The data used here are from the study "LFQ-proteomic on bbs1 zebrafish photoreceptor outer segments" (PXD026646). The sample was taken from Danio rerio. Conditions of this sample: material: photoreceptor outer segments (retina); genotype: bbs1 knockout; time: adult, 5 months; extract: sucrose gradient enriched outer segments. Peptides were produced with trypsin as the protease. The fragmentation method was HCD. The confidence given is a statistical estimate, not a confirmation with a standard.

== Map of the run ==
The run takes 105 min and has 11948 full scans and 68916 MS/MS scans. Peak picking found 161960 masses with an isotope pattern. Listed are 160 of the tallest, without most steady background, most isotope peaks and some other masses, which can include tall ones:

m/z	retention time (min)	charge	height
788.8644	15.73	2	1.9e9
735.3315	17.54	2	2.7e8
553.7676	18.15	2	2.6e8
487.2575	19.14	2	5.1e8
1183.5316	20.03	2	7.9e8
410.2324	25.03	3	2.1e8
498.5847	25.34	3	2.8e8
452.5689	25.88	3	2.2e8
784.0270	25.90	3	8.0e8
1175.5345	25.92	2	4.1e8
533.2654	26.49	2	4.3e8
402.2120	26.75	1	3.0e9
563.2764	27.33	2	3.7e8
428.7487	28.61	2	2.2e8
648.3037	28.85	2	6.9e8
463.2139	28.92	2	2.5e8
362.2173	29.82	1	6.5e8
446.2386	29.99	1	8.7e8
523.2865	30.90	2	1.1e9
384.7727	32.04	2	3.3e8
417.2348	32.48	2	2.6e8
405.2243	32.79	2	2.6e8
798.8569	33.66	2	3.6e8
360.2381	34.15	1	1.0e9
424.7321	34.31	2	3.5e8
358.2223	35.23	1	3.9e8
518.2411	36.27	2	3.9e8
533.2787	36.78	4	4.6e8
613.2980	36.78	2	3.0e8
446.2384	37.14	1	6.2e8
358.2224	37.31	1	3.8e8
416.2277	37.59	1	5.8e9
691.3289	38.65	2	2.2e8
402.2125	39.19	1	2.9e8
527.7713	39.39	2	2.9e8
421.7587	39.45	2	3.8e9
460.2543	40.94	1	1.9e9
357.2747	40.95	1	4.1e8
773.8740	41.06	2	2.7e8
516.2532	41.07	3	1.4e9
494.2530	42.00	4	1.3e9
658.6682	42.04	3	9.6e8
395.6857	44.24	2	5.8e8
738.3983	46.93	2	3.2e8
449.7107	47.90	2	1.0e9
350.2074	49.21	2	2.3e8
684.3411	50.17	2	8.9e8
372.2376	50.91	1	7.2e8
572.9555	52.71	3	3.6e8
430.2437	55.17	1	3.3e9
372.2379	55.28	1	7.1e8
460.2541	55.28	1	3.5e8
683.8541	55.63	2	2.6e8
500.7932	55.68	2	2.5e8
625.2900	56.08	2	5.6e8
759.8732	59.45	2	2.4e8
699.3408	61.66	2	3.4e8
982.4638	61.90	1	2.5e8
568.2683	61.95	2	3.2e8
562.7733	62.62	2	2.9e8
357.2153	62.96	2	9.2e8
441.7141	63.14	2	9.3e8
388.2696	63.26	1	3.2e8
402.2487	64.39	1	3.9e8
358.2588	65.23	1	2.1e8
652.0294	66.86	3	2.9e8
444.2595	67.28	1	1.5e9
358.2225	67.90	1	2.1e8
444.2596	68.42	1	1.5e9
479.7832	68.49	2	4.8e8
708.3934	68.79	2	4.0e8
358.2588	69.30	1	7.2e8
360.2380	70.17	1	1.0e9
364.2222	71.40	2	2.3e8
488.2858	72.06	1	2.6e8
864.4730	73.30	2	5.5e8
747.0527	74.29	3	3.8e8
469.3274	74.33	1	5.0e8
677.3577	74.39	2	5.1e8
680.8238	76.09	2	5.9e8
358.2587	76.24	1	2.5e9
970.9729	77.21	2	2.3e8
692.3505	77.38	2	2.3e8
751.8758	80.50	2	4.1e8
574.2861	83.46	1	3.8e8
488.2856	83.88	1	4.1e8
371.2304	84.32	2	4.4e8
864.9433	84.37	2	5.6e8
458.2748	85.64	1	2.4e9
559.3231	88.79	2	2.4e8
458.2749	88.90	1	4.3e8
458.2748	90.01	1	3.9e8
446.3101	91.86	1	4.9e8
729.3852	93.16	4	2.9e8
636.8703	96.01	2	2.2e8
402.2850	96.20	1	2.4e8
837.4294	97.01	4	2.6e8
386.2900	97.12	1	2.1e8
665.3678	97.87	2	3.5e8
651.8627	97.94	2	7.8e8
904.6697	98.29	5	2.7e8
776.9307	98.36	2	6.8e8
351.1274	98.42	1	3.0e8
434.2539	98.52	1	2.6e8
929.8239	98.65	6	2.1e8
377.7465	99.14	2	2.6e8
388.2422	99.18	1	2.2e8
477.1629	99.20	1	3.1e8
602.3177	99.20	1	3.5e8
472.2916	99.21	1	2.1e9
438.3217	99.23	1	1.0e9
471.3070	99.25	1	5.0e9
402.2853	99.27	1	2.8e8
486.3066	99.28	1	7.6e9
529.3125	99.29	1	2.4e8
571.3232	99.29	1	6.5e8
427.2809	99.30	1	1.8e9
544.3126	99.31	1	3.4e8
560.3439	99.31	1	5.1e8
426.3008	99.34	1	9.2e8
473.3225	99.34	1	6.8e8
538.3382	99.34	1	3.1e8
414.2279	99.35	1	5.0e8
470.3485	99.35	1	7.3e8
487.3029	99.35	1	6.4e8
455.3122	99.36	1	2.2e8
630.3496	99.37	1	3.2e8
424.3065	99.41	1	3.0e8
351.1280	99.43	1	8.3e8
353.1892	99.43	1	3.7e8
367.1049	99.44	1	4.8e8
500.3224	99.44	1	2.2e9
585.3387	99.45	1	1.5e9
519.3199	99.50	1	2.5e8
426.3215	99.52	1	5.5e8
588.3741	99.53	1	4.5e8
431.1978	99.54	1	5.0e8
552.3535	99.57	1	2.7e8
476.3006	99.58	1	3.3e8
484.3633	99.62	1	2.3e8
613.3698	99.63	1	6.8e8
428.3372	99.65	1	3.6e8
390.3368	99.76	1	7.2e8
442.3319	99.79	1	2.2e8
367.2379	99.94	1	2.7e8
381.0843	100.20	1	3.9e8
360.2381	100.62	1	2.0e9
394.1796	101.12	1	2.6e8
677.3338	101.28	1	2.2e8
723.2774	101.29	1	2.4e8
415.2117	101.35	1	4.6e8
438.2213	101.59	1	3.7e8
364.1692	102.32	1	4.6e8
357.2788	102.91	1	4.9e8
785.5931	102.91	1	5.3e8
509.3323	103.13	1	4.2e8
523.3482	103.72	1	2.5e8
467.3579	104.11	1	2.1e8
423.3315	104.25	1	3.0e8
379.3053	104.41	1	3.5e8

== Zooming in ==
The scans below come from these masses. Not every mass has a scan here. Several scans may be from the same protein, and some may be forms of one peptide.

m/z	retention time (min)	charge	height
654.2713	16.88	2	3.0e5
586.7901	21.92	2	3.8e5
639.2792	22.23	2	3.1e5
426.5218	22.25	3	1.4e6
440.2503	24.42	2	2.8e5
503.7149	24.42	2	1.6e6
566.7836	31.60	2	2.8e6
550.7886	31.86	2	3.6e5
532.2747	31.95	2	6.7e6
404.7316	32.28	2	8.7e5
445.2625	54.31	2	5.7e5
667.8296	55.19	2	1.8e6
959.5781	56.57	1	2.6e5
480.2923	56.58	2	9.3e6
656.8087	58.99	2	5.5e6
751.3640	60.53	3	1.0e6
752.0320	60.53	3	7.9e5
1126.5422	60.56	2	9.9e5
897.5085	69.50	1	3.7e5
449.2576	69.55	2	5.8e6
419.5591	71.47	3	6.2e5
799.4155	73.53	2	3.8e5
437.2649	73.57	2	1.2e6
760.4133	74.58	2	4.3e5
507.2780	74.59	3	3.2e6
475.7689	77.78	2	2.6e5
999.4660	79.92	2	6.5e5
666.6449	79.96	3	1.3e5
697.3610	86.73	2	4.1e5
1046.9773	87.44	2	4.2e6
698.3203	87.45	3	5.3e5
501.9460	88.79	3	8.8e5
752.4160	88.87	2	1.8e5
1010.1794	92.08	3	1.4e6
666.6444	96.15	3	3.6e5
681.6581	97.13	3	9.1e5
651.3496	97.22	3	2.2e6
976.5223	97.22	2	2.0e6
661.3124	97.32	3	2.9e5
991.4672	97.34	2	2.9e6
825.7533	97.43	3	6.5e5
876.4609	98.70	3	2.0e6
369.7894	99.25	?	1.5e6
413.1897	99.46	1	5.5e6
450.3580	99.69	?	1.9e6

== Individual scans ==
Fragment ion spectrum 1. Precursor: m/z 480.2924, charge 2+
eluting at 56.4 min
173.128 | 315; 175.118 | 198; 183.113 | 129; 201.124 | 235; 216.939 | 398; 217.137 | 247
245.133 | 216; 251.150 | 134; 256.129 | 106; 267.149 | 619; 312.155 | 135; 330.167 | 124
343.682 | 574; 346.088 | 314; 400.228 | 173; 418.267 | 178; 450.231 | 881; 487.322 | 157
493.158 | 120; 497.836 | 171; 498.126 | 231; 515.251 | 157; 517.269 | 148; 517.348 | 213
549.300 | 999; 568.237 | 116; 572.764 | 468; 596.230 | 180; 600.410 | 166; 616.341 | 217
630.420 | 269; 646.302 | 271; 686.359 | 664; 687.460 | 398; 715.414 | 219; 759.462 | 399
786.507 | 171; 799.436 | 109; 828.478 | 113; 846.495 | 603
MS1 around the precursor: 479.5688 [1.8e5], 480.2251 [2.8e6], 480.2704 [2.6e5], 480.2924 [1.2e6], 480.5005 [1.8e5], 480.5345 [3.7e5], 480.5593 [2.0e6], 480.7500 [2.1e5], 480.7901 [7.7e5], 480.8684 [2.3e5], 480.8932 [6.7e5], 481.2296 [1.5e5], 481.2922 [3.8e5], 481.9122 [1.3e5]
Best hit: LSEIVSLAK
How sure: secure
From: Succinate--CoA ligase [ADP-forming] subunit beta, mitochondrial (sucla2, Q6PBI0)
Identified fragments:
mz,ion
418.267,y4
630.420,y6
759.462,y7
846.495,y8
201.124,b2
330.167,b3
828.478,y8-H2O
183.113,b2-H2O
312.155,b3-H2O
173.128,a2

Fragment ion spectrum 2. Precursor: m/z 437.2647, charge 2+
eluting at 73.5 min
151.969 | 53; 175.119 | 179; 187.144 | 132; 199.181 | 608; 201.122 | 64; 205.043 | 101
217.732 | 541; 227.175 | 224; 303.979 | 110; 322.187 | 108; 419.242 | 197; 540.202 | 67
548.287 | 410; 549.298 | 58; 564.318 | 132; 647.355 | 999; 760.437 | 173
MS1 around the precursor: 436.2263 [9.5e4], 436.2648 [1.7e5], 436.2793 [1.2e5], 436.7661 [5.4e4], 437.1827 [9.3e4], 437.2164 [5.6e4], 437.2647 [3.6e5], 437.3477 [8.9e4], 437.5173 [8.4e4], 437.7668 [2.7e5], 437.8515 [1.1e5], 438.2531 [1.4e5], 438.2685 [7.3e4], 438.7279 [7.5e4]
Best hit: LLVEMLR
How sure: probable
From: Pro-FMRFamide-related neuropeptide FF like isoform X1 (npffl, A0AB32U370)
Identified fragments:
mz,ion
175.119,y1
419.242,y3
548.287,y4
647.355,y5
760.437,y6
227.175,b2
199.181,a2

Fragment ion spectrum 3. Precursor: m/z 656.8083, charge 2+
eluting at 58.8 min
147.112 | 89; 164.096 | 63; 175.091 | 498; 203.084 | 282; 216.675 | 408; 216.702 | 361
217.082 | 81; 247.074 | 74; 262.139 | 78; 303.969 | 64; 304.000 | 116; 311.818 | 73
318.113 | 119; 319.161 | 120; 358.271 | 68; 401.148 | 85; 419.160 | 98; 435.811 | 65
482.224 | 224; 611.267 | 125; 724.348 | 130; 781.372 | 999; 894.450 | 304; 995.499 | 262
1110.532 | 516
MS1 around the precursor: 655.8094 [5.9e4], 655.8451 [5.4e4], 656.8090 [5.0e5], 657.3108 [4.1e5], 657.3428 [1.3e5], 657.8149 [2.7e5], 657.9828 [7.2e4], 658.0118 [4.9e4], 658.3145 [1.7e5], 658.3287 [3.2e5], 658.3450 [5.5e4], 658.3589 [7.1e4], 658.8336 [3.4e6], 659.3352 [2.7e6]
Best hit: AMDTLGLEYGDK
How sure: secure
From: Guanine nucleotide-binding protein G(o) subunit alpha (gnao1a, Q6PBP1)
Identified fragments:
mz,ion
147.112,y1
262.139,y2
319.161,y3
482.224,y4
611.267,y5
724.348,y6
781.372,y7
894.450,y8
995.499,y9
1110.532,y10
203.084,b2
318.113,b3
419.160,b4
401.148,b4-H2O
175.091,a2
217.082,internal DT
247.074,internal MD

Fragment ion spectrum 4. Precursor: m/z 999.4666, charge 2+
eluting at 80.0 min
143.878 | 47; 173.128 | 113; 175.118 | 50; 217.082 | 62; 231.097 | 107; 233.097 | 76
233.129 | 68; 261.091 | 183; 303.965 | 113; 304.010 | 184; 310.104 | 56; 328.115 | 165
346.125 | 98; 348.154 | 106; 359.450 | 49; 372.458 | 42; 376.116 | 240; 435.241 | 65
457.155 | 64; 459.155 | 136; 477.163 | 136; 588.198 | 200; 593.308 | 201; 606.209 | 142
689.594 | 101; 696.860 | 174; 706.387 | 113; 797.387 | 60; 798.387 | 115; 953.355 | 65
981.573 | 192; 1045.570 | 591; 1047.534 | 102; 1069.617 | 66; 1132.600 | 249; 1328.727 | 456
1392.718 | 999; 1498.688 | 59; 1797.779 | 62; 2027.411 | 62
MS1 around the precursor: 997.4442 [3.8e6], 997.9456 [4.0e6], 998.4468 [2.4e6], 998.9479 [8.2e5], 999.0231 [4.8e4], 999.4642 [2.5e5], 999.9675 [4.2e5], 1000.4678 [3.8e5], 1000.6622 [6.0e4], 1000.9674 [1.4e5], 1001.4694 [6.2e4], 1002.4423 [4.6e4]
Best hit: MEDTEPYSPELLSAM[+15.9949]IR
How sure: secure
From: Guanine nucleotide-binding protein G(o) subunit alpha (gnao1a, Q6PBP1)
Identified fragments:
mz,ion
175.118,y1
435.241,y3
593.308,y5
706.387,y6
1045.570,y9
1132.600,y10
1392.718,y12
696.860,y12++
261.091,b2
376.116,b3
477.163,b4
606.209,b5
953.355,b8
981.573,y9-CH4SO
1328.727,y12-CH4SO
459.155,b4-H2O
588.198,b5-H2O
233.097,a2
217.082,internal DT
231.097,internal TE
328.115,internal EDT-H2O
346.125,internal EDT
348.154,internal PYS

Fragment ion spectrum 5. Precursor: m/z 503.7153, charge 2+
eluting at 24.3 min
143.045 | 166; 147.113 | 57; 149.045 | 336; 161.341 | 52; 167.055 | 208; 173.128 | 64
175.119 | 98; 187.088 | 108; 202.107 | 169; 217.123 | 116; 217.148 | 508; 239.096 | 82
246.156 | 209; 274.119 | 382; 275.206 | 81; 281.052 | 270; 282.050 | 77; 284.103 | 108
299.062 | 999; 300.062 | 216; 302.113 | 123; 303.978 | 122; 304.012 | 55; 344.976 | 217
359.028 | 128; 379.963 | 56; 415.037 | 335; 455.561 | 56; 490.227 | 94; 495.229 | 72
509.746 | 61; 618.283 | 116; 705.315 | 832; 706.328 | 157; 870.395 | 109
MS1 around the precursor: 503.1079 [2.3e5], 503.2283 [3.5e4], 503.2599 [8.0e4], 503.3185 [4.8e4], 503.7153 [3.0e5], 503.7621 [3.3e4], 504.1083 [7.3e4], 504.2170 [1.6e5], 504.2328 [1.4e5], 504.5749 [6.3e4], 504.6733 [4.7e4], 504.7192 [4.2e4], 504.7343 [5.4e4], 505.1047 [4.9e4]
Best hit: DWSQEDAR
How sure: secure
From: Succinate--CoA ligase [ADP-forming] subunit beta, mitochondrial (sucla2, Q6PBI0)
Identified fragments:
mz,ion
175.119,y1
246.156,y2
490.227,y4
618.283,y5
705.315,y6
302.113,b2
284.103,b2-H2O
274.119,a2

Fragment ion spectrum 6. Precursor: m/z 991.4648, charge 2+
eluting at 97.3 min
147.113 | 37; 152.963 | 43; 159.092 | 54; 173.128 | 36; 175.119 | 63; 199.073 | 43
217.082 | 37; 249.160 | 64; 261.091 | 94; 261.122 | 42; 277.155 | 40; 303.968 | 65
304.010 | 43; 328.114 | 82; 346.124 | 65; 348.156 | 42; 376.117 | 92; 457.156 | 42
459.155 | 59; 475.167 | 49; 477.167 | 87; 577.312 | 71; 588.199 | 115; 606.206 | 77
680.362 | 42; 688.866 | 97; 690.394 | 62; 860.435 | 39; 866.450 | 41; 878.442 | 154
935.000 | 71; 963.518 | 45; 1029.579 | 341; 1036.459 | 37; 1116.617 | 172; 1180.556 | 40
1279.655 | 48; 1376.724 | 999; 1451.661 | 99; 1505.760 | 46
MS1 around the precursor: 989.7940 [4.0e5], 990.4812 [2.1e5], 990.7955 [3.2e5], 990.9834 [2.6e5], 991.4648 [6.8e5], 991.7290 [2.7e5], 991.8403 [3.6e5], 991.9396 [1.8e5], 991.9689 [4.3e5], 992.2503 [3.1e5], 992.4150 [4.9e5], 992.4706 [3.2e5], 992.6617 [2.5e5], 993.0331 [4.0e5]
Against scan 4, this peptide measures about 16.00 Da lighter. Recurring here: that scan's b2, b3, b4, b5 and y1. Shifted by that mass: that scan's y5 to 577.312, y6 to 690.394, y9 to 1029.579, y10 to 1116.617, y12 to 1376.724.
Best hit: MEDTEPYSPELLSAMIR
How sure: secure
From: Guanine nucleotide-binding protein G(o) subunit alpha (gnao1a, Q6PBP1)
Identified fragments:
mz,ion
175.119,y1
577.312,y5
690.394,y6
1029.579,y9
1116.617,y10
1279.655,y11
1376.724,y12
688.866,y12++
1505.760,y13
261.091,b2
376.117,b3
477.167,b4
606.206,b5
680.362,y12-NH3++
459.155,b4-H2O
588.199,b5-H2O
199.073,internal DT-H2O
217.082,internal DT
261.122,internal PY
328.114,internal EDT-H2O
346.124,internal EDT
348.156,internal PYS
475.167,internal EDTE

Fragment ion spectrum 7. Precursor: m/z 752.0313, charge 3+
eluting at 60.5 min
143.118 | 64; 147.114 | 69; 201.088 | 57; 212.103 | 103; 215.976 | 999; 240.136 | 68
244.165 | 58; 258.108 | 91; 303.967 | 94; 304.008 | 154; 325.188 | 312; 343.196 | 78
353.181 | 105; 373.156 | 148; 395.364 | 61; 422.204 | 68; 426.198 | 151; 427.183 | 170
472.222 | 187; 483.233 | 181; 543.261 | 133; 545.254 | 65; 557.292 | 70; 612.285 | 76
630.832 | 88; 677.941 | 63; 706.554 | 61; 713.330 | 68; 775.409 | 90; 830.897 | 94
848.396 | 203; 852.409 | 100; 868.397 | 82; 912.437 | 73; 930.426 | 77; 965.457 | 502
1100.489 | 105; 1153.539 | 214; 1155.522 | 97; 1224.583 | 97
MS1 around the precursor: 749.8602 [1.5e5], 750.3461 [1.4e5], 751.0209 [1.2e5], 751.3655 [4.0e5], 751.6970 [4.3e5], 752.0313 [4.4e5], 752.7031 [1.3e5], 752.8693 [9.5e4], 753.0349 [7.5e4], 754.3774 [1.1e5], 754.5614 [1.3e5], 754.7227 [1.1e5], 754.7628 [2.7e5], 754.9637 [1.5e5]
Best hit: EAGISVPAGM[+15.9949]VASTPDEAYTAAK selected as M+2
How sure: probable
From: Succinate--CoA ligase [ADP-forming] subunit beta, mitochondrial (sucla2, Q6PBI0)
Identified fragments:
mz,ion
147.114,y1
868.397,y8
965.457,y9
483.233,y9++
1153.539,y11
1224.583,y12
848.396,y17++
201.088,b2
258.108,b3
557.292,b6
426.198,y8-NH3++
353.181,b4-H2O
325.188,internal VPAG
373.156,internal PAGM[+15.9949]
472.222,internal PAGM[+15.9949]V
543.261,internal PAGM[+15.9949]VA

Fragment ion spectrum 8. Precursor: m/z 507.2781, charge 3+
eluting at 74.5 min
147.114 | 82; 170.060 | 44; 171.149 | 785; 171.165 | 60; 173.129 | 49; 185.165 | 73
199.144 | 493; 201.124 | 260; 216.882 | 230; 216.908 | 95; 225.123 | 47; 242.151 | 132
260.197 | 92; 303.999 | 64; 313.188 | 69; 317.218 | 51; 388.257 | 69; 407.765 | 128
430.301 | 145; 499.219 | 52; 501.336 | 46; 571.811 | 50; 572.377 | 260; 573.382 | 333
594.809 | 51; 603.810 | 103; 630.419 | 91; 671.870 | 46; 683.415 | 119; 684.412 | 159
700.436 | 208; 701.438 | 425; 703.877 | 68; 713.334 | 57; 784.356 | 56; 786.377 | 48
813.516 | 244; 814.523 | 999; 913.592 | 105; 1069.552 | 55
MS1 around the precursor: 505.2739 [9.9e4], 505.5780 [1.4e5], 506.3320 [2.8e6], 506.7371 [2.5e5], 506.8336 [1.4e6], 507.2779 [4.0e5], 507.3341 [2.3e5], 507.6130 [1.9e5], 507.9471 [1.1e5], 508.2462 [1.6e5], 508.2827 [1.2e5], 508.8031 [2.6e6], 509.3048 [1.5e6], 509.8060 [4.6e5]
Best hit: LSLHEYM[+15.9949]SIGLLK
How sure: secure
From: Succinate--CoA ligase [ADP-forming] subunit beta, mitochondrial (sucla2, Q6PBI0)
Identified fragments:
mz,ion
147.114,y1
260.197,y2
430.301,y4
630.419,y6
1069.552,y9
603.810,y10++
703.877,y12++
201.124,b2
571.811,y10-CH4SO++
594.809,y10-H2O++
671.870,y12-CH4SO++
173.129,a2
Apparently also in the isolation window: VVIQALAGLK, charge 2, m/z 506.33; its peaks: b2 199.144, y3 317.218, y4 388.257, y5 501.336, y6 572.377, y7 700.436, y8 813.516

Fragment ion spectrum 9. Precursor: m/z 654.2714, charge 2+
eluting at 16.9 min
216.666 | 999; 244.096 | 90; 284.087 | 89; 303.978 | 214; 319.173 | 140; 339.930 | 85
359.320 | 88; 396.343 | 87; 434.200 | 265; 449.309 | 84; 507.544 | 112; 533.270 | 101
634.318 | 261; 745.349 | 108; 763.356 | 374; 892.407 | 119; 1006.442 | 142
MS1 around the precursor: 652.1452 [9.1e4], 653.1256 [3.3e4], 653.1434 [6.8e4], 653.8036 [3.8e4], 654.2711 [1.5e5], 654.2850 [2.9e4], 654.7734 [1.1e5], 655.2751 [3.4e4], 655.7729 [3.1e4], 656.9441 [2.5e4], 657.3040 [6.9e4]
Best hit: EGDGGEETVDSGR
How sure: secure
From: CLIP-associating protein 2 (clasp2, Q6NYW6)
Identified fragments:
mz,ion
319.173,y3
434.200,y4
533.270,y5
634.318,y6
763.356,y7
892.407,y8
1006.442,y10
745.349,y7-H2O
284.087,b3-H2O
244.096,internal GGE

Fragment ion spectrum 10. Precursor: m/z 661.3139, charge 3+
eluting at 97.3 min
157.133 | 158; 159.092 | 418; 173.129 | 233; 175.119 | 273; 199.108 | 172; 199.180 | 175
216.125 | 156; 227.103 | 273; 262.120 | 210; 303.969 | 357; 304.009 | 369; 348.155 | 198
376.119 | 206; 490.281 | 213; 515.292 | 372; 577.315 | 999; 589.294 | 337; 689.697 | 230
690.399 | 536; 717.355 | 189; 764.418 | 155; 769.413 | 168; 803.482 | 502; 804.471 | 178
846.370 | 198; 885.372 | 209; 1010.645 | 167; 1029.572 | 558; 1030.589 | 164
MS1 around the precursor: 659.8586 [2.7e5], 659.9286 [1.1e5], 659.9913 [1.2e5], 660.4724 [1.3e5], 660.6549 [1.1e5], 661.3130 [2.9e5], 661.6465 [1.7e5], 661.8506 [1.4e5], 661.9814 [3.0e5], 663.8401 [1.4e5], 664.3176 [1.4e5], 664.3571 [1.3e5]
Same neutral mass as scan 6, in a different charge state and at about the same time. Shared peaks include that scan's b3, y1, y5, y6 and y9.
Best hit: MEDTEPYSPELLSAMIR
How sure: probable
From: Guanine nucleotide-binding protein G(o) subunit alpha (gnao1a, Q6PBP1)
Identified fragments:
mz,ion
175.119,y1
490.281,y4
577.315,y5
690.399,y6
803.482,y7
1029.572,y9
515.292,y9++
376.119,b3
199.108,internal EP-CO
227.103,internal EP
348.155,internal PYS

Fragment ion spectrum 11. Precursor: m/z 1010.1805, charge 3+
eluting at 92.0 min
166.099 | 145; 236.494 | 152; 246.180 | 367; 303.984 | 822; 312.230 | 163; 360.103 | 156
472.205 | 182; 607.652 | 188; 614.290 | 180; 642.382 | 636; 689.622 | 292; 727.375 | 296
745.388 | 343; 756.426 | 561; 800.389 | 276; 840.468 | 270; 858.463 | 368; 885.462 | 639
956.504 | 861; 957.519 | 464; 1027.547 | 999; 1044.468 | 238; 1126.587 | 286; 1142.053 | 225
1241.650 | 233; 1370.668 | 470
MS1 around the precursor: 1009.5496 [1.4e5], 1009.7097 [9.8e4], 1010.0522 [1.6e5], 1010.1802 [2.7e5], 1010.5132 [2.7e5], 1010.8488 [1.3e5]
Best hit: SYQGPVLIGSSQGGVNIEDVAAENPDAIVK selected as M+1
How sure: probable
From: Succinate--CoA ligase [ADP-forming] subunit beta, mitochondrial (sucla2, Q6PBI0)
Identified fragments:
mz,ion
246.180,y2
642.382,y6
756.426,y7
885.462,y8
956.504,y9
1027.547,y10
1241.650,y12
1370.668,y13
745.388,b7
858.463,b8
614.290,b6-H2O
727.375,b7-H2O
840.468,b8-H2O
472.205,internal NIED

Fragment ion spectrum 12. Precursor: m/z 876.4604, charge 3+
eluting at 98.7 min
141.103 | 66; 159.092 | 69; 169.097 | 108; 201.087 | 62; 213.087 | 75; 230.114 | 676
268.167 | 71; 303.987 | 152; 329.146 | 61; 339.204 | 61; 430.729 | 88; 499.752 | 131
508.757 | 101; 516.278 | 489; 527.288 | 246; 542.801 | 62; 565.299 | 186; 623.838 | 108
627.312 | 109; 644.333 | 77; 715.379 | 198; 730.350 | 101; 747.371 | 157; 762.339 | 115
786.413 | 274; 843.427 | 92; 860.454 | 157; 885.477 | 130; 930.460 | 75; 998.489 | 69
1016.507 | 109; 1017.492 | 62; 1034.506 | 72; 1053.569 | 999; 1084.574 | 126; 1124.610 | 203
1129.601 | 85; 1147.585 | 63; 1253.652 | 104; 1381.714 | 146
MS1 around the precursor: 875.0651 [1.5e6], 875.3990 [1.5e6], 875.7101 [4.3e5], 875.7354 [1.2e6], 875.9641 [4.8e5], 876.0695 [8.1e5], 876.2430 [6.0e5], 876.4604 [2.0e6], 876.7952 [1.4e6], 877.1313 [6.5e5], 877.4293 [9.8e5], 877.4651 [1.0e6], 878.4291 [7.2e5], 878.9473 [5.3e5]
Best hit: QQYVDLISSLVGAEAPAVAAQPTGGGK
How sure: secure
From: Enoyl-CoA delta isomerase 2 isoform X1 (eci2, A0AC58IQ61)
Identified fragments:
mz,ion
516.278,y6
644.333,y7
715.379,y8
786.413,y9
885.477,y10
1053.569,y12
527.288,y12++
1124.610,y13
1253.652,y14
1381.714,y16
747.371,b6
860.454,b7
1034.506,b9
1147.585,b10
627.312,y7-NH3
730.350,b6-NH3
843.427,b7-NH3
930.460,b8-NH3
1016.507,b9-H2O
1017.492,b9-NH3
1129.601,b10-H2O
141.103,internal AP-CO
169.097,internal AP
201.087,internal AE
268.167,internal PAV
329.146,internal GAEA
339.204,internal APAV

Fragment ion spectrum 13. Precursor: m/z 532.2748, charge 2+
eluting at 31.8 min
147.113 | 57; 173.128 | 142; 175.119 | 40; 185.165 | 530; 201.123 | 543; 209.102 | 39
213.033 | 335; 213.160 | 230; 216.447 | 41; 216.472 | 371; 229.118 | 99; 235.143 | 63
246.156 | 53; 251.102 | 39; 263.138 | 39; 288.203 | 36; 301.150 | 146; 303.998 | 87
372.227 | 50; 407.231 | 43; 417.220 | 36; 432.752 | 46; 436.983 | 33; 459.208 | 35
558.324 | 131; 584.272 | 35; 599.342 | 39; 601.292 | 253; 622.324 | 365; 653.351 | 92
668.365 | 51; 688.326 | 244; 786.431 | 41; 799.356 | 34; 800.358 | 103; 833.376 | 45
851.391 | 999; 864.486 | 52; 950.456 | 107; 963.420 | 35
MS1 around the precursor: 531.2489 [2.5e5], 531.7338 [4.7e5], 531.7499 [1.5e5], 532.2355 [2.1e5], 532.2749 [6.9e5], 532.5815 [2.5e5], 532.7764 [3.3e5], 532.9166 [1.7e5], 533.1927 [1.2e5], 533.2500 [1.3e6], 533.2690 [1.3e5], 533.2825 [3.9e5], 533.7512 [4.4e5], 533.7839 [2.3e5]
Best hit: IVYSPEEAR
How sure: secure
From: Succinate--CoA ligase [ADP-forming] subunit beta, mitochondrial (sucla2, Q6PBI0)
Identified fragments:
mz,ion
175.119,y1
246.156,y2
601.292,y5
301.150,y5++
688.326,y6
851.391,y7
950.456,y8
213.160,b2
584.272,y5-NH3
833.376,y7-H2O
185.165,a2
235.143,internal VY-CO
251.102,internal YS
263.138,internal VY

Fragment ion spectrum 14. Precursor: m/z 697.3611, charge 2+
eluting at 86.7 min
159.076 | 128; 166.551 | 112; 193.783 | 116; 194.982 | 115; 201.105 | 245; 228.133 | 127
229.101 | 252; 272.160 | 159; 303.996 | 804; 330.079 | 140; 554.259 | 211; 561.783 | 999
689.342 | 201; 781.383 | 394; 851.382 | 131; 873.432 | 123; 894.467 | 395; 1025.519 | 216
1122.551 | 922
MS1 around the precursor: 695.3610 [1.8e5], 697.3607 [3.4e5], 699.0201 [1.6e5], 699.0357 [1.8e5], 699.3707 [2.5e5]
Best hit: TGLPMINLYTDR
How sure: secure
From: RNA-binding protein FUS (fus, F1R0M4)
Identified fragments:
mz,ion
554.259,y4
781.383,y6
894.467,y7
1122.551,y9
561.783,y9++
159.076,b2
272.160,b3
201.105,internal PM-CO
228.133,internal IN
229.101,internal PM

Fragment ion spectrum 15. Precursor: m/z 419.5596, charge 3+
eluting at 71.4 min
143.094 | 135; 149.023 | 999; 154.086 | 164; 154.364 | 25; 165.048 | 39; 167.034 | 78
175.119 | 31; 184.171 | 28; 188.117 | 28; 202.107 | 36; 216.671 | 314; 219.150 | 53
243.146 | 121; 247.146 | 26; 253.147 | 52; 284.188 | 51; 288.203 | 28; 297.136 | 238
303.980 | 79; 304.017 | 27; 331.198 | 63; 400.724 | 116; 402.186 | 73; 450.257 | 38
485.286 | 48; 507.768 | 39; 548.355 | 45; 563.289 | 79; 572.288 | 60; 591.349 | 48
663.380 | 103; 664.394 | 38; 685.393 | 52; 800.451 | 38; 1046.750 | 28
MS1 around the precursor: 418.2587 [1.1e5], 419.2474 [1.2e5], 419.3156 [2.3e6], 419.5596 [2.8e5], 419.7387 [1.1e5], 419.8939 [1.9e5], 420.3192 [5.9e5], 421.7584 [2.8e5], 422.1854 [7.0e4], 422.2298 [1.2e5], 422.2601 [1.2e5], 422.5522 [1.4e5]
Best hit: LEDVHDFLLR
How sure: secure
From: Ferrochelatase, mitochondrial isoform X1 (fech, A0AC58IA06)
Identified fragments:
mz,ion
175.119,y1
288.203,y2
548.355,y4
663.380,y5
800.451,y6
400.724,y6++
450.257,y7++
507.768,y8++
572.288,y9++
563.289,y9-H2O++

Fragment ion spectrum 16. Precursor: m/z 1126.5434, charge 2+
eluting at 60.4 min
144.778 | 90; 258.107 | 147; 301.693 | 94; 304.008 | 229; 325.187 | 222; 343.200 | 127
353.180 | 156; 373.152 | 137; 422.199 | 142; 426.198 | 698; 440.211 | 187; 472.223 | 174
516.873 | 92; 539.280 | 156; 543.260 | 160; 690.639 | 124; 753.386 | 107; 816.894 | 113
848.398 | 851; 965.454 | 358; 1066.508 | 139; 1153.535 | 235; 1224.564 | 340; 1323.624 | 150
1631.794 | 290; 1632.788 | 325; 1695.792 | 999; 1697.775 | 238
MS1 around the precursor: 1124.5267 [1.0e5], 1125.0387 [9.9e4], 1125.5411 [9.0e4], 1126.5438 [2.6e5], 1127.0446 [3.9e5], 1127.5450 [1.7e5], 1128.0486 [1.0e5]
Best hit: EAGISVPAGM[+15.9949]VASTPDEAYTAAK
How sure: probable
From: Succinate--CoA ligase [ADP-forming] subunit beta, mitochondrial (sucla2, Q6PBI0)
Identified fragments:
mz,ion
753.386,y7
965.454,y9
1066.508,y10
1153.535,y11
1224.564,y12
1323.624,y13
1695.792,y17
848.398,y17++
258.107,b3
1631.794,y17-CH4SO
353.180,b4-H2O
440.211,b5-H2O
539.280,b6-H2O
325.187,internal VPAG
373.152,internal PAGM[+15.9949]
472.223,internal PAGM[+15.9949]V
543.260,internal PAGM[+15.9949]VA
1632.788,y17-CH4SO M+1

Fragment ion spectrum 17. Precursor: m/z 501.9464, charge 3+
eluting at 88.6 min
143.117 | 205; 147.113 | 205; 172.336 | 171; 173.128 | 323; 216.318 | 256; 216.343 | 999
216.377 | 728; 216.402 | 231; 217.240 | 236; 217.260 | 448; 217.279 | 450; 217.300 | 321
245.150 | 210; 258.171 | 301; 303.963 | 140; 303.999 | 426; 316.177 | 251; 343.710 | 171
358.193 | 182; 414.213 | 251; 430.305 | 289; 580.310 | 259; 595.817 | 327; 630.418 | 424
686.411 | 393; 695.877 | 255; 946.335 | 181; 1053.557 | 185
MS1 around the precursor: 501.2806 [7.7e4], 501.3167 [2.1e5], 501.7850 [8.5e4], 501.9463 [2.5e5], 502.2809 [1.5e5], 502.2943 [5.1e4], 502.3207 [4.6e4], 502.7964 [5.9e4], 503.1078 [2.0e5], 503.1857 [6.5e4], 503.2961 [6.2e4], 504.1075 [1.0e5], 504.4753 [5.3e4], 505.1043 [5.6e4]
Relative to scan 8, the neutral mass is about 16.00 Da lighter. Recurring here: scan 8's y1, y4 and y6. Moved by the same mass, divided by the ion's charge: scan 8's y9 to 1053.557, y10++ to 595.817, y12++ to 695.877.
Best hit: LSLHEYMSIGLLK
How sure: secure
From: Succinate--CoA ligase [ADP-forming] subunit beta, mitochondrial (sucla2, Q6PBI0)
Identified fragments:
mz,ion
147.113,y1
430.305,y4
630.418,y6
1053.557,y9
595.817,y10++
695.877,y12++
580.310,b5
173.128,a2

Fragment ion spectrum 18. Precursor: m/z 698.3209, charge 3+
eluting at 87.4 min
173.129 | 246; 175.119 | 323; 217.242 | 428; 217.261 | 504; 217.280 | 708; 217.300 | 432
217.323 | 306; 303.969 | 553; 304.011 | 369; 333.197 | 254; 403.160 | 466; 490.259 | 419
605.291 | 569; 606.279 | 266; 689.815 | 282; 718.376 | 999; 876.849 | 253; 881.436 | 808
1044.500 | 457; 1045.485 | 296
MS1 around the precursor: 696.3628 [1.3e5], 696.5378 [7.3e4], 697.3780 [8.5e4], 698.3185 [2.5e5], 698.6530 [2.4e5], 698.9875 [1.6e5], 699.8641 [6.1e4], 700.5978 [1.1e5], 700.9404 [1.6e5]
Best hit: EYQLNDSAQYYLDSLDR
How sure: probable
From: Guanine nucleotide-binding protein G(o) subunit alpha (gnao1a, Q6PBP1)
Identified fragments:
mz,ion
175.119,y1
490.259,y4
605.291,y5
718.376,y6
881.436,y7
1044.500,y8
403.160,b3-H2O

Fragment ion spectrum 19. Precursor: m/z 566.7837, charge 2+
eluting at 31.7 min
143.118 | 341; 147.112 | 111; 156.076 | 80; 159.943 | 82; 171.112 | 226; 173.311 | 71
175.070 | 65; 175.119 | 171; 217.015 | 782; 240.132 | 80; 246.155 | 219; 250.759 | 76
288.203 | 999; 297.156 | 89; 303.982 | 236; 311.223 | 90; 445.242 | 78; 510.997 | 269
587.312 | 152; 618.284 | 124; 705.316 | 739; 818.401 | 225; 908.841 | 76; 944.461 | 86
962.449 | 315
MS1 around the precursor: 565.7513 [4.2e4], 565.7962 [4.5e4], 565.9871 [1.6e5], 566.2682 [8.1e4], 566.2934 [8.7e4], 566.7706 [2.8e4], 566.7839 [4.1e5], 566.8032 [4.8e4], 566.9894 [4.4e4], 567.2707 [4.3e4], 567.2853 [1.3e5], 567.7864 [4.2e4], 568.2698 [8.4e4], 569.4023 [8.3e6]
Best hit: GLGSISQEDAR
How sure: secure
From: Enoyl-CoA delta isomerase 2 isoform X1 (eci2, A0AC58IQ61)
Identified fragments:
mz,ion
175.119,y1
246.155,y2
618.284,y5
705.316,y6
818.401,y7
962.449,y9
171.112,b2
297.156,b4-H2O
143.118,a2

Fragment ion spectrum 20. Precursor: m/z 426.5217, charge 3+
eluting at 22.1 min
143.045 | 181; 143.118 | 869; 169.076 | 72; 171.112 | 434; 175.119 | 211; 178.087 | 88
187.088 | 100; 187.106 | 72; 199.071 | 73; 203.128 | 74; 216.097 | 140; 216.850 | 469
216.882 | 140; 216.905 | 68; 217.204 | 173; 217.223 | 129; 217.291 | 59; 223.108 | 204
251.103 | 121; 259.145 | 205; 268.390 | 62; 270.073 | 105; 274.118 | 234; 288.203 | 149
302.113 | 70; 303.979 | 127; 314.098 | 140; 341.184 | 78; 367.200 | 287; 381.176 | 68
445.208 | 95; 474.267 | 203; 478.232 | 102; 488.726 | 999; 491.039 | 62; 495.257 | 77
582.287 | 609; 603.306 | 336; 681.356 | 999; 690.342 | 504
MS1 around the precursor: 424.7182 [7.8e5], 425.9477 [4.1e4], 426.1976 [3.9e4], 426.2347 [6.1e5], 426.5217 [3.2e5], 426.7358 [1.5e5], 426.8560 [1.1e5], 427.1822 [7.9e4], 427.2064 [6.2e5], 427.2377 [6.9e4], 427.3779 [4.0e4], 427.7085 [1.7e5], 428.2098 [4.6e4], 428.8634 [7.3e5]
Best hit: DWSQEDARDR
How sure: secure
From: Succinate--CoA ligase [ADP-forming] subunit beta, mitochondrial (sucla2, Q6PBI0)
Identified fragments:
mz,ion
175.119,y1
259.145,y4++
381.176,y6++
445.208,y7++
488.726,y8++
302.113,b2
274.118,a2

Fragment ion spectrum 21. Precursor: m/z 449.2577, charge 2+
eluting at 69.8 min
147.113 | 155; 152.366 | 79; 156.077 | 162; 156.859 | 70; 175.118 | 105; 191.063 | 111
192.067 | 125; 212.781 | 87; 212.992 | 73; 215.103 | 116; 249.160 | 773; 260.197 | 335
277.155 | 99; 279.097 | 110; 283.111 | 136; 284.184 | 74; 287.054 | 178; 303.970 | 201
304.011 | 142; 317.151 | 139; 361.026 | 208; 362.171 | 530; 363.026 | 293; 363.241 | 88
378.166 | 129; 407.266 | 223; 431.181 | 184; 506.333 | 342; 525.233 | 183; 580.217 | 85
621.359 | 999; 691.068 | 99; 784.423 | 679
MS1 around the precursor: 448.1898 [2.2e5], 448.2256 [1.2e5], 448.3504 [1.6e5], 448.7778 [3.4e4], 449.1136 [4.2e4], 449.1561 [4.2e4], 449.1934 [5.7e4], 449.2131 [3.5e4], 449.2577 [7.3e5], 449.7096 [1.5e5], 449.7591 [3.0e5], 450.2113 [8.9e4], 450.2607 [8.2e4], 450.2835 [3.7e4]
Best hit: LYDVFIK
How sure: secure
From: Succinate--CoA ligase [ADP-forming] subunit beta, mitochondrial (sucla2, Q6PBI0)
Identified fragments:
mz,ion
147.113,y1
260.197,y2
407.266,y3
506.333,y4
621.359,y5
784.423,y6
277.155,b2
249.160,a2
215.103,internal DV
279.097,internal YD
362.171,internal DVF
378.166,internal YDV
525.233,internal YDVF

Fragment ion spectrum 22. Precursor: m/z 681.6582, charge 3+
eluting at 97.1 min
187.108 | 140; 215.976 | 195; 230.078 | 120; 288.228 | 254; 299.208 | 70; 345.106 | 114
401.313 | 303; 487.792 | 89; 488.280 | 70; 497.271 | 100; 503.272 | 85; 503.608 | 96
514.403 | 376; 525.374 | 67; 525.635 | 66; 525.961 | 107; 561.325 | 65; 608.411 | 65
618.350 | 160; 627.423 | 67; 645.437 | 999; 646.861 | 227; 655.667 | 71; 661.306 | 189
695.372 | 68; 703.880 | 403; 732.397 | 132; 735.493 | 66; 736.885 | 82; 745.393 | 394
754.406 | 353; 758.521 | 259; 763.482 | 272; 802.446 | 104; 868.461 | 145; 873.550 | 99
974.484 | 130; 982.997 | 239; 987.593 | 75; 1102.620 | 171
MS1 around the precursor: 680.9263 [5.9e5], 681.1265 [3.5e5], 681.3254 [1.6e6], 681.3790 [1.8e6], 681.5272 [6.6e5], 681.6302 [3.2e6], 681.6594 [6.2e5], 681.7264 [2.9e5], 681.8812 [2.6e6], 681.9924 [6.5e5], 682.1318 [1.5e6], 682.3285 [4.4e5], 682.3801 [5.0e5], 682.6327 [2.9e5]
Best hit: no peptide assigned

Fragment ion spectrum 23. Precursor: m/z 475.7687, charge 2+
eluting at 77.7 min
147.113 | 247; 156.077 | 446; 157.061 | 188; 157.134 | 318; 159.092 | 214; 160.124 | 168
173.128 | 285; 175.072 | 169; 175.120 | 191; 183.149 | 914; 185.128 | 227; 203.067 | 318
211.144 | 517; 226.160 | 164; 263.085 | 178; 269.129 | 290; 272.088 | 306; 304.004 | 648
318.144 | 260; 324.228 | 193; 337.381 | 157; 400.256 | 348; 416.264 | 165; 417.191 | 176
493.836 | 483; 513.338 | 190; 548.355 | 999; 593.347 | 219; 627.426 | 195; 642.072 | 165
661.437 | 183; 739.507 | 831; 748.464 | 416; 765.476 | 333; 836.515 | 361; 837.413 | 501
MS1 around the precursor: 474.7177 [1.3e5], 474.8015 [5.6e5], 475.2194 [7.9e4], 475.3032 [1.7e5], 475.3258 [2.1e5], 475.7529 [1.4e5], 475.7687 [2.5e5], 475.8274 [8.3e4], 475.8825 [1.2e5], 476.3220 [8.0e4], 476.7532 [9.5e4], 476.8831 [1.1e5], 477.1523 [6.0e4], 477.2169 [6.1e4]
Best hit: SDSIFLLR
How sure: probable
From: Exopolyphosphatase PRUNE1 (prune, E7F6P6)
Identified fragments:
mz,ion
175.120,y1
548.355,y4
661.437,y5
748.464,y6
203.067,b2
272.088,b3-H2O
175.072,a2

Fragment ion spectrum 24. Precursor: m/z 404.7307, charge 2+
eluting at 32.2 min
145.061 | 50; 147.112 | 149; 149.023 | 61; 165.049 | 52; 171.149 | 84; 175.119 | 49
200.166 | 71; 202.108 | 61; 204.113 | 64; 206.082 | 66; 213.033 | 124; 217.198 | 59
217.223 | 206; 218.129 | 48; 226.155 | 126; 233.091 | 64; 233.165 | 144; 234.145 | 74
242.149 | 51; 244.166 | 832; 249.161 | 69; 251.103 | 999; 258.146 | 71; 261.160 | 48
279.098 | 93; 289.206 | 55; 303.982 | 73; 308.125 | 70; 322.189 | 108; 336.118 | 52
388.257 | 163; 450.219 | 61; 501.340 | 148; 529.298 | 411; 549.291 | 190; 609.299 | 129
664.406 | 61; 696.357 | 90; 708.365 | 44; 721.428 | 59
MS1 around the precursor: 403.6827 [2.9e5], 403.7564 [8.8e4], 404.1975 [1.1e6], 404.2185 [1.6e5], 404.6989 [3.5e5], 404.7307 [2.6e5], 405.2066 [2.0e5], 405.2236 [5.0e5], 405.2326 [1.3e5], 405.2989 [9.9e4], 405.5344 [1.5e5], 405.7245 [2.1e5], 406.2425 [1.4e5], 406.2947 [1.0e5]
Best hit: SGYILQK
How sure: probable
From: Protein Z, vitamin K-dependent plasma glycoprotein a (proza, F1Q5S2)
Identified fragments:
mz,ion
147.112,y1
388.257,y3
501.340,y4
664.406,y5
721.428,y6
145.061,b2
308.125,b3
258.146,y2-NH3

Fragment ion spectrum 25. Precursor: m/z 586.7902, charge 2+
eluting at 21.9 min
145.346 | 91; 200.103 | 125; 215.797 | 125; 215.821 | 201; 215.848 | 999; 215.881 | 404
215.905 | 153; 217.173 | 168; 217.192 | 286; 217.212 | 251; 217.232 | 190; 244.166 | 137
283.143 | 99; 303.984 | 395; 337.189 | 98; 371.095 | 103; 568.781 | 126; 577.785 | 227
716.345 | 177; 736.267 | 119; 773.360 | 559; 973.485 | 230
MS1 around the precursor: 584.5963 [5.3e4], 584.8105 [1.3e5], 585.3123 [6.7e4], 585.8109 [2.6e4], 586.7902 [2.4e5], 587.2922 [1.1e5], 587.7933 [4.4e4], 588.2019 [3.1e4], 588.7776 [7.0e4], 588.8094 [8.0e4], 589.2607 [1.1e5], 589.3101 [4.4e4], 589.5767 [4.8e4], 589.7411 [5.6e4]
Best hit: QATVGPC[+57.0215]NTPK
How sure: probable
From: Enoyl-CoA delta isomerase 2 isoform X1 (eci2, A0AC58IQ61)
Identified fragments:
mz,ion
244.166,y2
716.345,y6
773.360,y7
973.485,y9
200.103,b2
283.143,b3-H2O
577.785,precursor-H2O++

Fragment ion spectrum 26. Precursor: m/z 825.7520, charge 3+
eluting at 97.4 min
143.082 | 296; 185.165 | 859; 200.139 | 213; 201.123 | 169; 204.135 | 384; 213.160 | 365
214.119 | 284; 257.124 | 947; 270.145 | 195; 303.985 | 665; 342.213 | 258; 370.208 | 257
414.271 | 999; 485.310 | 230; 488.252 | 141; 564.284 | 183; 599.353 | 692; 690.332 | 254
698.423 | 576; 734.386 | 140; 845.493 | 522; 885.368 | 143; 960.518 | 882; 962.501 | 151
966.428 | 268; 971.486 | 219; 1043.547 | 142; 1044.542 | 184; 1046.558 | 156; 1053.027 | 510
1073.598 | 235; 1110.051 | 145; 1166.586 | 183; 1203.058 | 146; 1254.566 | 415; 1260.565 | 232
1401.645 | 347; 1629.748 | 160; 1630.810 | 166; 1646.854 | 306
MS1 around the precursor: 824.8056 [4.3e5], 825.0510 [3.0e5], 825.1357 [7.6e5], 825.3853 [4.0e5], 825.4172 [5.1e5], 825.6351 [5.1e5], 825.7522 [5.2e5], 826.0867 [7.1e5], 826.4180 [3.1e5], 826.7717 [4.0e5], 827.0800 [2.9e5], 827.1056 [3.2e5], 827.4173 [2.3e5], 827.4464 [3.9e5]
Best hit: AANLYASHPEAEFLDFVNAPIGK selected as M+1
How sure: secure
From: Hydroxyacid-oxoacid transhydrogenase, mitochondrial (adhfe1, Q6NYM8)
Identified fragments:
mz,ion
204.135,y2
414.271,y4
485.310,y5
599.353,y6
698.423,y7
845.493,y8
960.518,y9
1073.598,y10
1646.854,y15
971.486,y18++
1053.027,y19++
1166.586,y21++
143.082,b2
257.124,b3
370.208,b4
1254.566,b12
1401.645,b13
1629.748,b15
962.501,y18-H2O++
342.213,a4
214.119,internal VN

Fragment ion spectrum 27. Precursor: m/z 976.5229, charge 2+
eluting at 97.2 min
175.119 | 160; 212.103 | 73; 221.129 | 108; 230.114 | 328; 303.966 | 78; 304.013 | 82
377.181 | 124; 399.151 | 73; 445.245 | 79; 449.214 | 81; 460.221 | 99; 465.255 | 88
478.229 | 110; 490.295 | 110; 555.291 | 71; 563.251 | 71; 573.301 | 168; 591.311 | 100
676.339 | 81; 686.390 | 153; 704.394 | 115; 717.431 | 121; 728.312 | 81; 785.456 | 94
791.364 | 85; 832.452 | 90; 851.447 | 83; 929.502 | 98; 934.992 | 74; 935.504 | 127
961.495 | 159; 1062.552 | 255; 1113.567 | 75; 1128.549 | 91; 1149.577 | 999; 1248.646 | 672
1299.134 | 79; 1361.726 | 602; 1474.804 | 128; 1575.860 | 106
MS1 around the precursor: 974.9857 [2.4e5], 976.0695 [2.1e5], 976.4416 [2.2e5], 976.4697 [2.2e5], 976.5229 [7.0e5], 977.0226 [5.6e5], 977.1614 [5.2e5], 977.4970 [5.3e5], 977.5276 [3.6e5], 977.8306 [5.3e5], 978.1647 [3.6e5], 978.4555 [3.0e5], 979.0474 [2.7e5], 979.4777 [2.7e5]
Best hit: TFQTLLVSTEDNITTIR
How sure: probable
From: Enoyl-CoA delta isomerase 2 isoform X1 (eci2, A0AC58IQ61)
Identified fragments:
mz,ion
175.119,y1
490.295,y4
717.431,y6
832.452,y7
961.495,y8
1062.552,y9
1149.577,y10
1248.646,y11
1361.726,y12
1474.804,y13
1575.860,y14
377.181,b3
478.229,b4
591.311,b5
704.394,b6
460.221,b4-H2O
573.301,b5-H2O
686.390,b6-H2O
785.456,b7-H2O
221.129,a2
212.103,internal QT-H2O
230.114,internal QT

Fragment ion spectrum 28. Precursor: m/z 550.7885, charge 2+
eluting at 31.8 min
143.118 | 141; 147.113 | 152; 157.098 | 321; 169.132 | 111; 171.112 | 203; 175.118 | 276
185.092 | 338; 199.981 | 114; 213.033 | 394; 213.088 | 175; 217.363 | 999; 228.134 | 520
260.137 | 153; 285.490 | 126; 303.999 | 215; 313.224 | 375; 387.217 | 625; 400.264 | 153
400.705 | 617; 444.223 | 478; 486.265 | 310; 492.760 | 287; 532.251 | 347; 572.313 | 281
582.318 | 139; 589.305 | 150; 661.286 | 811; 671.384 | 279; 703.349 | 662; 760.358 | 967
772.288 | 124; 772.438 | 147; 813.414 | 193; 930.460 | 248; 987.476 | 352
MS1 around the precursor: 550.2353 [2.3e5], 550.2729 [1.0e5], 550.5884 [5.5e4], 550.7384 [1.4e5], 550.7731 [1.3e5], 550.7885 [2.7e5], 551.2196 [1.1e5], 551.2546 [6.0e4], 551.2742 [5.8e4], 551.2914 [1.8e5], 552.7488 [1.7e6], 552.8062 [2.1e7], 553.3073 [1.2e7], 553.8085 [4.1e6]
Best hit: LGGLVENNER
How sure: secure
From: Eukaryotic translation initiation factor 3 subunit C (eif3c, Q6PFQ2)
Identified fragments:
mz,ion
175.118,y1
532.251,y4
661.286,y5
760.358,y6
930.460,y8
987.476,y9
171.112,b2
228.134,b3
143.118,a2

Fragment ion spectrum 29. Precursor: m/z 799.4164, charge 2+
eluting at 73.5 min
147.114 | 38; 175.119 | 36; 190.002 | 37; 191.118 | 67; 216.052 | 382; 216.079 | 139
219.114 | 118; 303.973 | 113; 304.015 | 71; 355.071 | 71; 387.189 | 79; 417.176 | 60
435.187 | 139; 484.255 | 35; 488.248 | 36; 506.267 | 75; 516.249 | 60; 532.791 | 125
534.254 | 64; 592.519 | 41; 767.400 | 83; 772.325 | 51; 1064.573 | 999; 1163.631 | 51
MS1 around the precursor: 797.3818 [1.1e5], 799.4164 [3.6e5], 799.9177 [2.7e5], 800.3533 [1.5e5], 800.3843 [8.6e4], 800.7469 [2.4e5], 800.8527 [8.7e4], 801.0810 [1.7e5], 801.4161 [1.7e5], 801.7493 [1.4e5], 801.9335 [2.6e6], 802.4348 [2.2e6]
Best hit: AFTDVPTVQIYSTR
How sure: probable
From: CLIP-associating protein 2 (clasp2, Q6NYW6)
Identified fragments:
mz,ion
175.119,y1
767.400,y6
484.255,y8++
1064.573,y9
532.791,y9++
1163.631,y10
219.114,b2
435.187,b4
534.254,b5
417.176,b4-H2O
516.249,b5-H2O
191.118,a2

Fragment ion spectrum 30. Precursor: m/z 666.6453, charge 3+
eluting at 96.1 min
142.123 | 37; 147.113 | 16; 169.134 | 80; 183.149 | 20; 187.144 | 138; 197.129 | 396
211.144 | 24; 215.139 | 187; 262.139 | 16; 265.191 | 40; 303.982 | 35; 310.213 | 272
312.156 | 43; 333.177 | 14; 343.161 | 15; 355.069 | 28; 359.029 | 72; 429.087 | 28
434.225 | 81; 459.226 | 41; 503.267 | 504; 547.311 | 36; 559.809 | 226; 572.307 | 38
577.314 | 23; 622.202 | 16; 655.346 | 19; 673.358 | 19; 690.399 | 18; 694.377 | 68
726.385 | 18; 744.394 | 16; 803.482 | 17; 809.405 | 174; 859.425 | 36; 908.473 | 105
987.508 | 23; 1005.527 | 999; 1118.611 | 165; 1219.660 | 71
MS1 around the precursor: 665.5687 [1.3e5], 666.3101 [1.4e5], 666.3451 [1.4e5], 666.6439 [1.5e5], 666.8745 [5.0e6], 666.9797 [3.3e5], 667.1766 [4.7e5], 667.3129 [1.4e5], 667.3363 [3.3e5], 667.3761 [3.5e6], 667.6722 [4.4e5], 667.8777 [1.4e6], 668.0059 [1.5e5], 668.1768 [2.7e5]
Relative to scan 10, the neutral mass is about 15.99 Da heavier. The peaks in common include that scan's y5, y6 and y7.
Best hit: M[+15.9949]EDTEPYSPELLSAMIR
How sure: probable
From: Guanine nucleotide-binding protein G(o) subunit alpha (gnao1a, Q6PBP1)
Identified fragments:
mz,ion
577.314,y5
690.399,y6
803.482,y7
622.202,b5
673.358,y6-NH3
744.394,y13-H2O++
Apparently also in the isolation window: ITLPVDFITADK, charge 2, m/z 666.87; its peaks: y1 147.113, b2 215.139, y2 262.139, y3 333.177, y4 434.225, y5 547.311, y6 694.377, y7 809.405, y8 908.473, y9 1005.527, y10 1118.611, y11 1219.660

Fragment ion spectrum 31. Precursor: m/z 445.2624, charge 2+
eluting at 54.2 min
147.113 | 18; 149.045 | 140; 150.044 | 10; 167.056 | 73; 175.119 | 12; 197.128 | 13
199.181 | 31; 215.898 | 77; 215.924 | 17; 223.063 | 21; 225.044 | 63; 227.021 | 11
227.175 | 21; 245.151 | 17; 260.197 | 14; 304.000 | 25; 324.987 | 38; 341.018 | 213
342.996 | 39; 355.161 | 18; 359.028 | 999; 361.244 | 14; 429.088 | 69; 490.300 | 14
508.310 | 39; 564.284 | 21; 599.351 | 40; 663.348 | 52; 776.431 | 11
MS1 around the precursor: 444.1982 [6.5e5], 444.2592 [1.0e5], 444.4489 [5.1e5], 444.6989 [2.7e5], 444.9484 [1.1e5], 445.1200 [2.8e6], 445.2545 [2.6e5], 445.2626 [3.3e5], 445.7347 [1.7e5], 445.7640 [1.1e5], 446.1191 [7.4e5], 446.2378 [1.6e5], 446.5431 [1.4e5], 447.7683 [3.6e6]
Compared with scan 2, this peptide measures about 16.00 Da heavier. The peaks in common include that scan's b2 and y1. Shifted by that mass: that scan's y4 to 564.284, y5 to 663.348, y6 to 776.431.
Best hit: LLVEM[+15.9949]LR
How sure: probable
From: Pro-FMRFamide-related neuropeptide FF like isoform X1 (npffl, A0AB32U370)
Identified fragments:
mz,ion
175.119,y1
564.284,y4
663.348,y5
776.431,y6
227.175,b2
599.351,y5-CH4SO
199.181,a2

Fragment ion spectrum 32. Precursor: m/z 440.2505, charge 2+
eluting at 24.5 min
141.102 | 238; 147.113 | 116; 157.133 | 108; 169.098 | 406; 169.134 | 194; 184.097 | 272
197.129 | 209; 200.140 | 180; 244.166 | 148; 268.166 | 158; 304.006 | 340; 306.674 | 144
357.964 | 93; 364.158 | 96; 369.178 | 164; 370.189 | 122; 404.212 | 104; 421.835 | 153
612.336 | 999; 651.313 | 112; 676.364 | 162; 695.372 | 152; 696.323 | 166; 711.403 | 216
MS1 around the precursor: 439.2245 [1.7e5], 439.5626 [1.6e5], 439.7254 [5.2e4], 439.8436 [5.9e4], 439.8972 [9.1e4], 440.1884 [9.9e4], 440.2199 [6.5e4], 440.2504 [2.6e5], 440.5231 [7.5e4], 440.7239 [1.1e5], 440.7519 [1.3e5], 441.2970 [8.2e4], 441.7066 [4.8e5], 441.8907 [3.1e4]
Best hit: APVPAEAPK
How sure: favoured
From: Si:ch211-276i12.9 (si:ch211-276i12.9, A0A0R4IC20), if the peptide is right
Identified fragments:
mz,ion
147.113,y1
244.166,y2
612.336,y6
306.674,y6++
711.403,y7
169.098,b2
268.166,b3
141.102,a2
169.134,internal PV-CO
197.129,internal PV
369.178,internal PAEA

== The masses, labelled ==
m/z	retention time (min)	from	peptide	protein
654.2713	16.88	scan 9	EGDGGEETVDSGR	clasp2
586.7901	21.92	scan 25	QATVGPC[+57.0215]NTPK	eci2
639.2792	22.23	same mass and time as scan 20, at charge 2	DWSQEDARDR	sucla2
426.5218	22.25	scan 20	DWSQEDARDR	sucla2
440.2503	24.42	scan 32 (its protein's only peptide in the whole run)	APVPAEAPK (uncertain)	si:ch211-276i12.9, if the peptide is right (rests on one peptide)
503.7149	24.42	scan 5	DWSQEDAR	sucla2
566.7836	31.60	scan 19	GLGSISQEDAR	eci2
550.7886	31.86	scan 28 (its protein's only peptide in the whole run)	LGGLVENNER	eif3c (rests on one peptide)
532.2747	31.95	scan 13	IVYSPEEAR	sucla2
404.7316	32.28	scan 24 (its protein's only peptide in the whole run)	SGYILQK	proza (rests on one peptide)
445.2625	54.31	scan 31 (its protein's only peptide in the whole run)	LLVEM[+15.9949]LR	npffl (rests on one peptide)
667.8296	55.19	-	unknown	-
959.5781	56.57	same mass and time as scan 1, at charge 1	LSEIVSLAK	sucla2
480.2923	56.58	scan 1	LSEIVSLAK	sucla2
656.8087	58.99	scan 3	AMDTLGLEYGDK	gnao1a
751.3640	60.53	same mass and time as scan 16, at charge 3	EAGISVPAGM[+15.9949]VASTPDEAYTAAK	sucla2
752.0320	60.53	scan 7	EAGISVPAGM[+15.9949]VASTPDEAYTAAK selected as M+2	sucla2
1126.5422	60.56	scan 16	EAGISVPAGM[+15.9949]VASTPDEAYTAAK	sucla2
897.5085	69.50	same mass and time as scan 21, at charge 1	LYDVFIK	sucla2
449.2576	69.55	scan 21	LYDVFIK	sucla2
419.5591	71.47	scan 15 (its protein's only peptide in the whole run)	LEDVHDFLLR	fech (rests on one peptide)
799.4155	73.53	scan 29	AFTDVPTVQIYSTR	clasp2
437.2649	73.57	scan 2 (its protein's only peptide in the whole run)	LLVEMLR	npffl (rests on one peptide)
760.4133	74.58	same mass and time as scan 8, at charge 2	LSLHEYM[+15.9949]SIGLLK	sucla2
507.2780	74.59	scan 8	LSLHEYM[+15.9949]SIGLLK	sucla2
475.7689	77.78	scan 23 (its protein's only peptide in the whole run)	SDSIFLLR	prune (rests on one peptide)
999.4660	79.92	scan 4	MEDTEPYSPELLSAM[+15.9949]IR	gnao1a
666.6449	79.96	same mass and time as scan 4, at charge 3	MEDTEPYSPELLSAM[+15.9949]IR	gnao1a
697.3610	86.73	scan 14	TGLPMINLYTDR	fus
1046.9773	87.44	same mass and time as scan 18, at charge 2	EYQLNDSAQYYLDSLDR	gnao1a
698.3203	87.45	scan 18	EYQLNDSAQYYLDSLDR	gnao1a
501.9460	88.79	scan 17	LSLHEYMSIGLLK	sucla2
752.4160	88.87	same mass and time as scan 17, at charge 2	LSLHEYMSIGLLK	sucla2
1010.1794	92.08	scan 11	SYQGPVLIGSSQGGVNIEDVAAENPDAIVK selected as M+1	sucla2
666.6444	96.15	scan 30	M[+15.9949]EDTEPYSPELLSAMIR	gnao1a
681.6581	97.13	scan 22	unknown	-
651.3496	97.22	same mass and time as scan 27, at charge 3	TFQTLLVSTEDNITTIR	eci2
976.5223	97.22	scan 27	TFQTLLVSTEDNITTIR	eci2
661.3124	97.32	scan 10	MEDTEPYSPELLSAMIR	gnao1a
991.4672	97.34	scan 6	MEDTEPYSPELLSAMIR	gnao1a
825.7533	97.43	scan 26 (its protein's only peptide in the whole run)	AANLYASHPEAEFLDFVNAPIGK selected as M+1	adhfe1 (rests on one peptide)
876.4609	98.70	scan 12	QQYVDLISSLVGAEAPAVAAQPTGGGK	eci2
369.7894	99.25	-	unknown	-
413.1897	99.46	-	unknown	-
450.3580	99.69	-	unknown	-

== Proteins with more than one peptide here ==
- Scans 1, 5, 7, 8, 11, 13, 16, 17, 20 and 21: 8 peptides of Succinate--CoA ligase [ADP-forming] subunit beta, mitochondrial (sucla2, Q6PBI0). These scans cover residues 56-91, 124-132, 179-208, 246-252, 296-305 and 446-454 of its 466 residues.
- Scans 3, 4, 6, 10, 18 and 30: 3 peptides of Guanine nucleotide-binding protein G(o) subunit alpha (gnao1a, Q6PBP1). These scans cover residues 87-98, 114-130 and 146-162 of its 354 residues.
- Scans 9 and 29: 2 peptides of CLIP-associating protein 2 (clasp2, Q6NYW6). These scans cover residues 74-87 and 975-987 of its 1288 residues.
- Scans 12, 19, 25 and 27: 4 peptides of Enoyl-CoA delta isomerase 2 isoform X1 (eci2, A0AC58IQ61). These scans cover residues 36-46 and 63-117 of its 357 residues.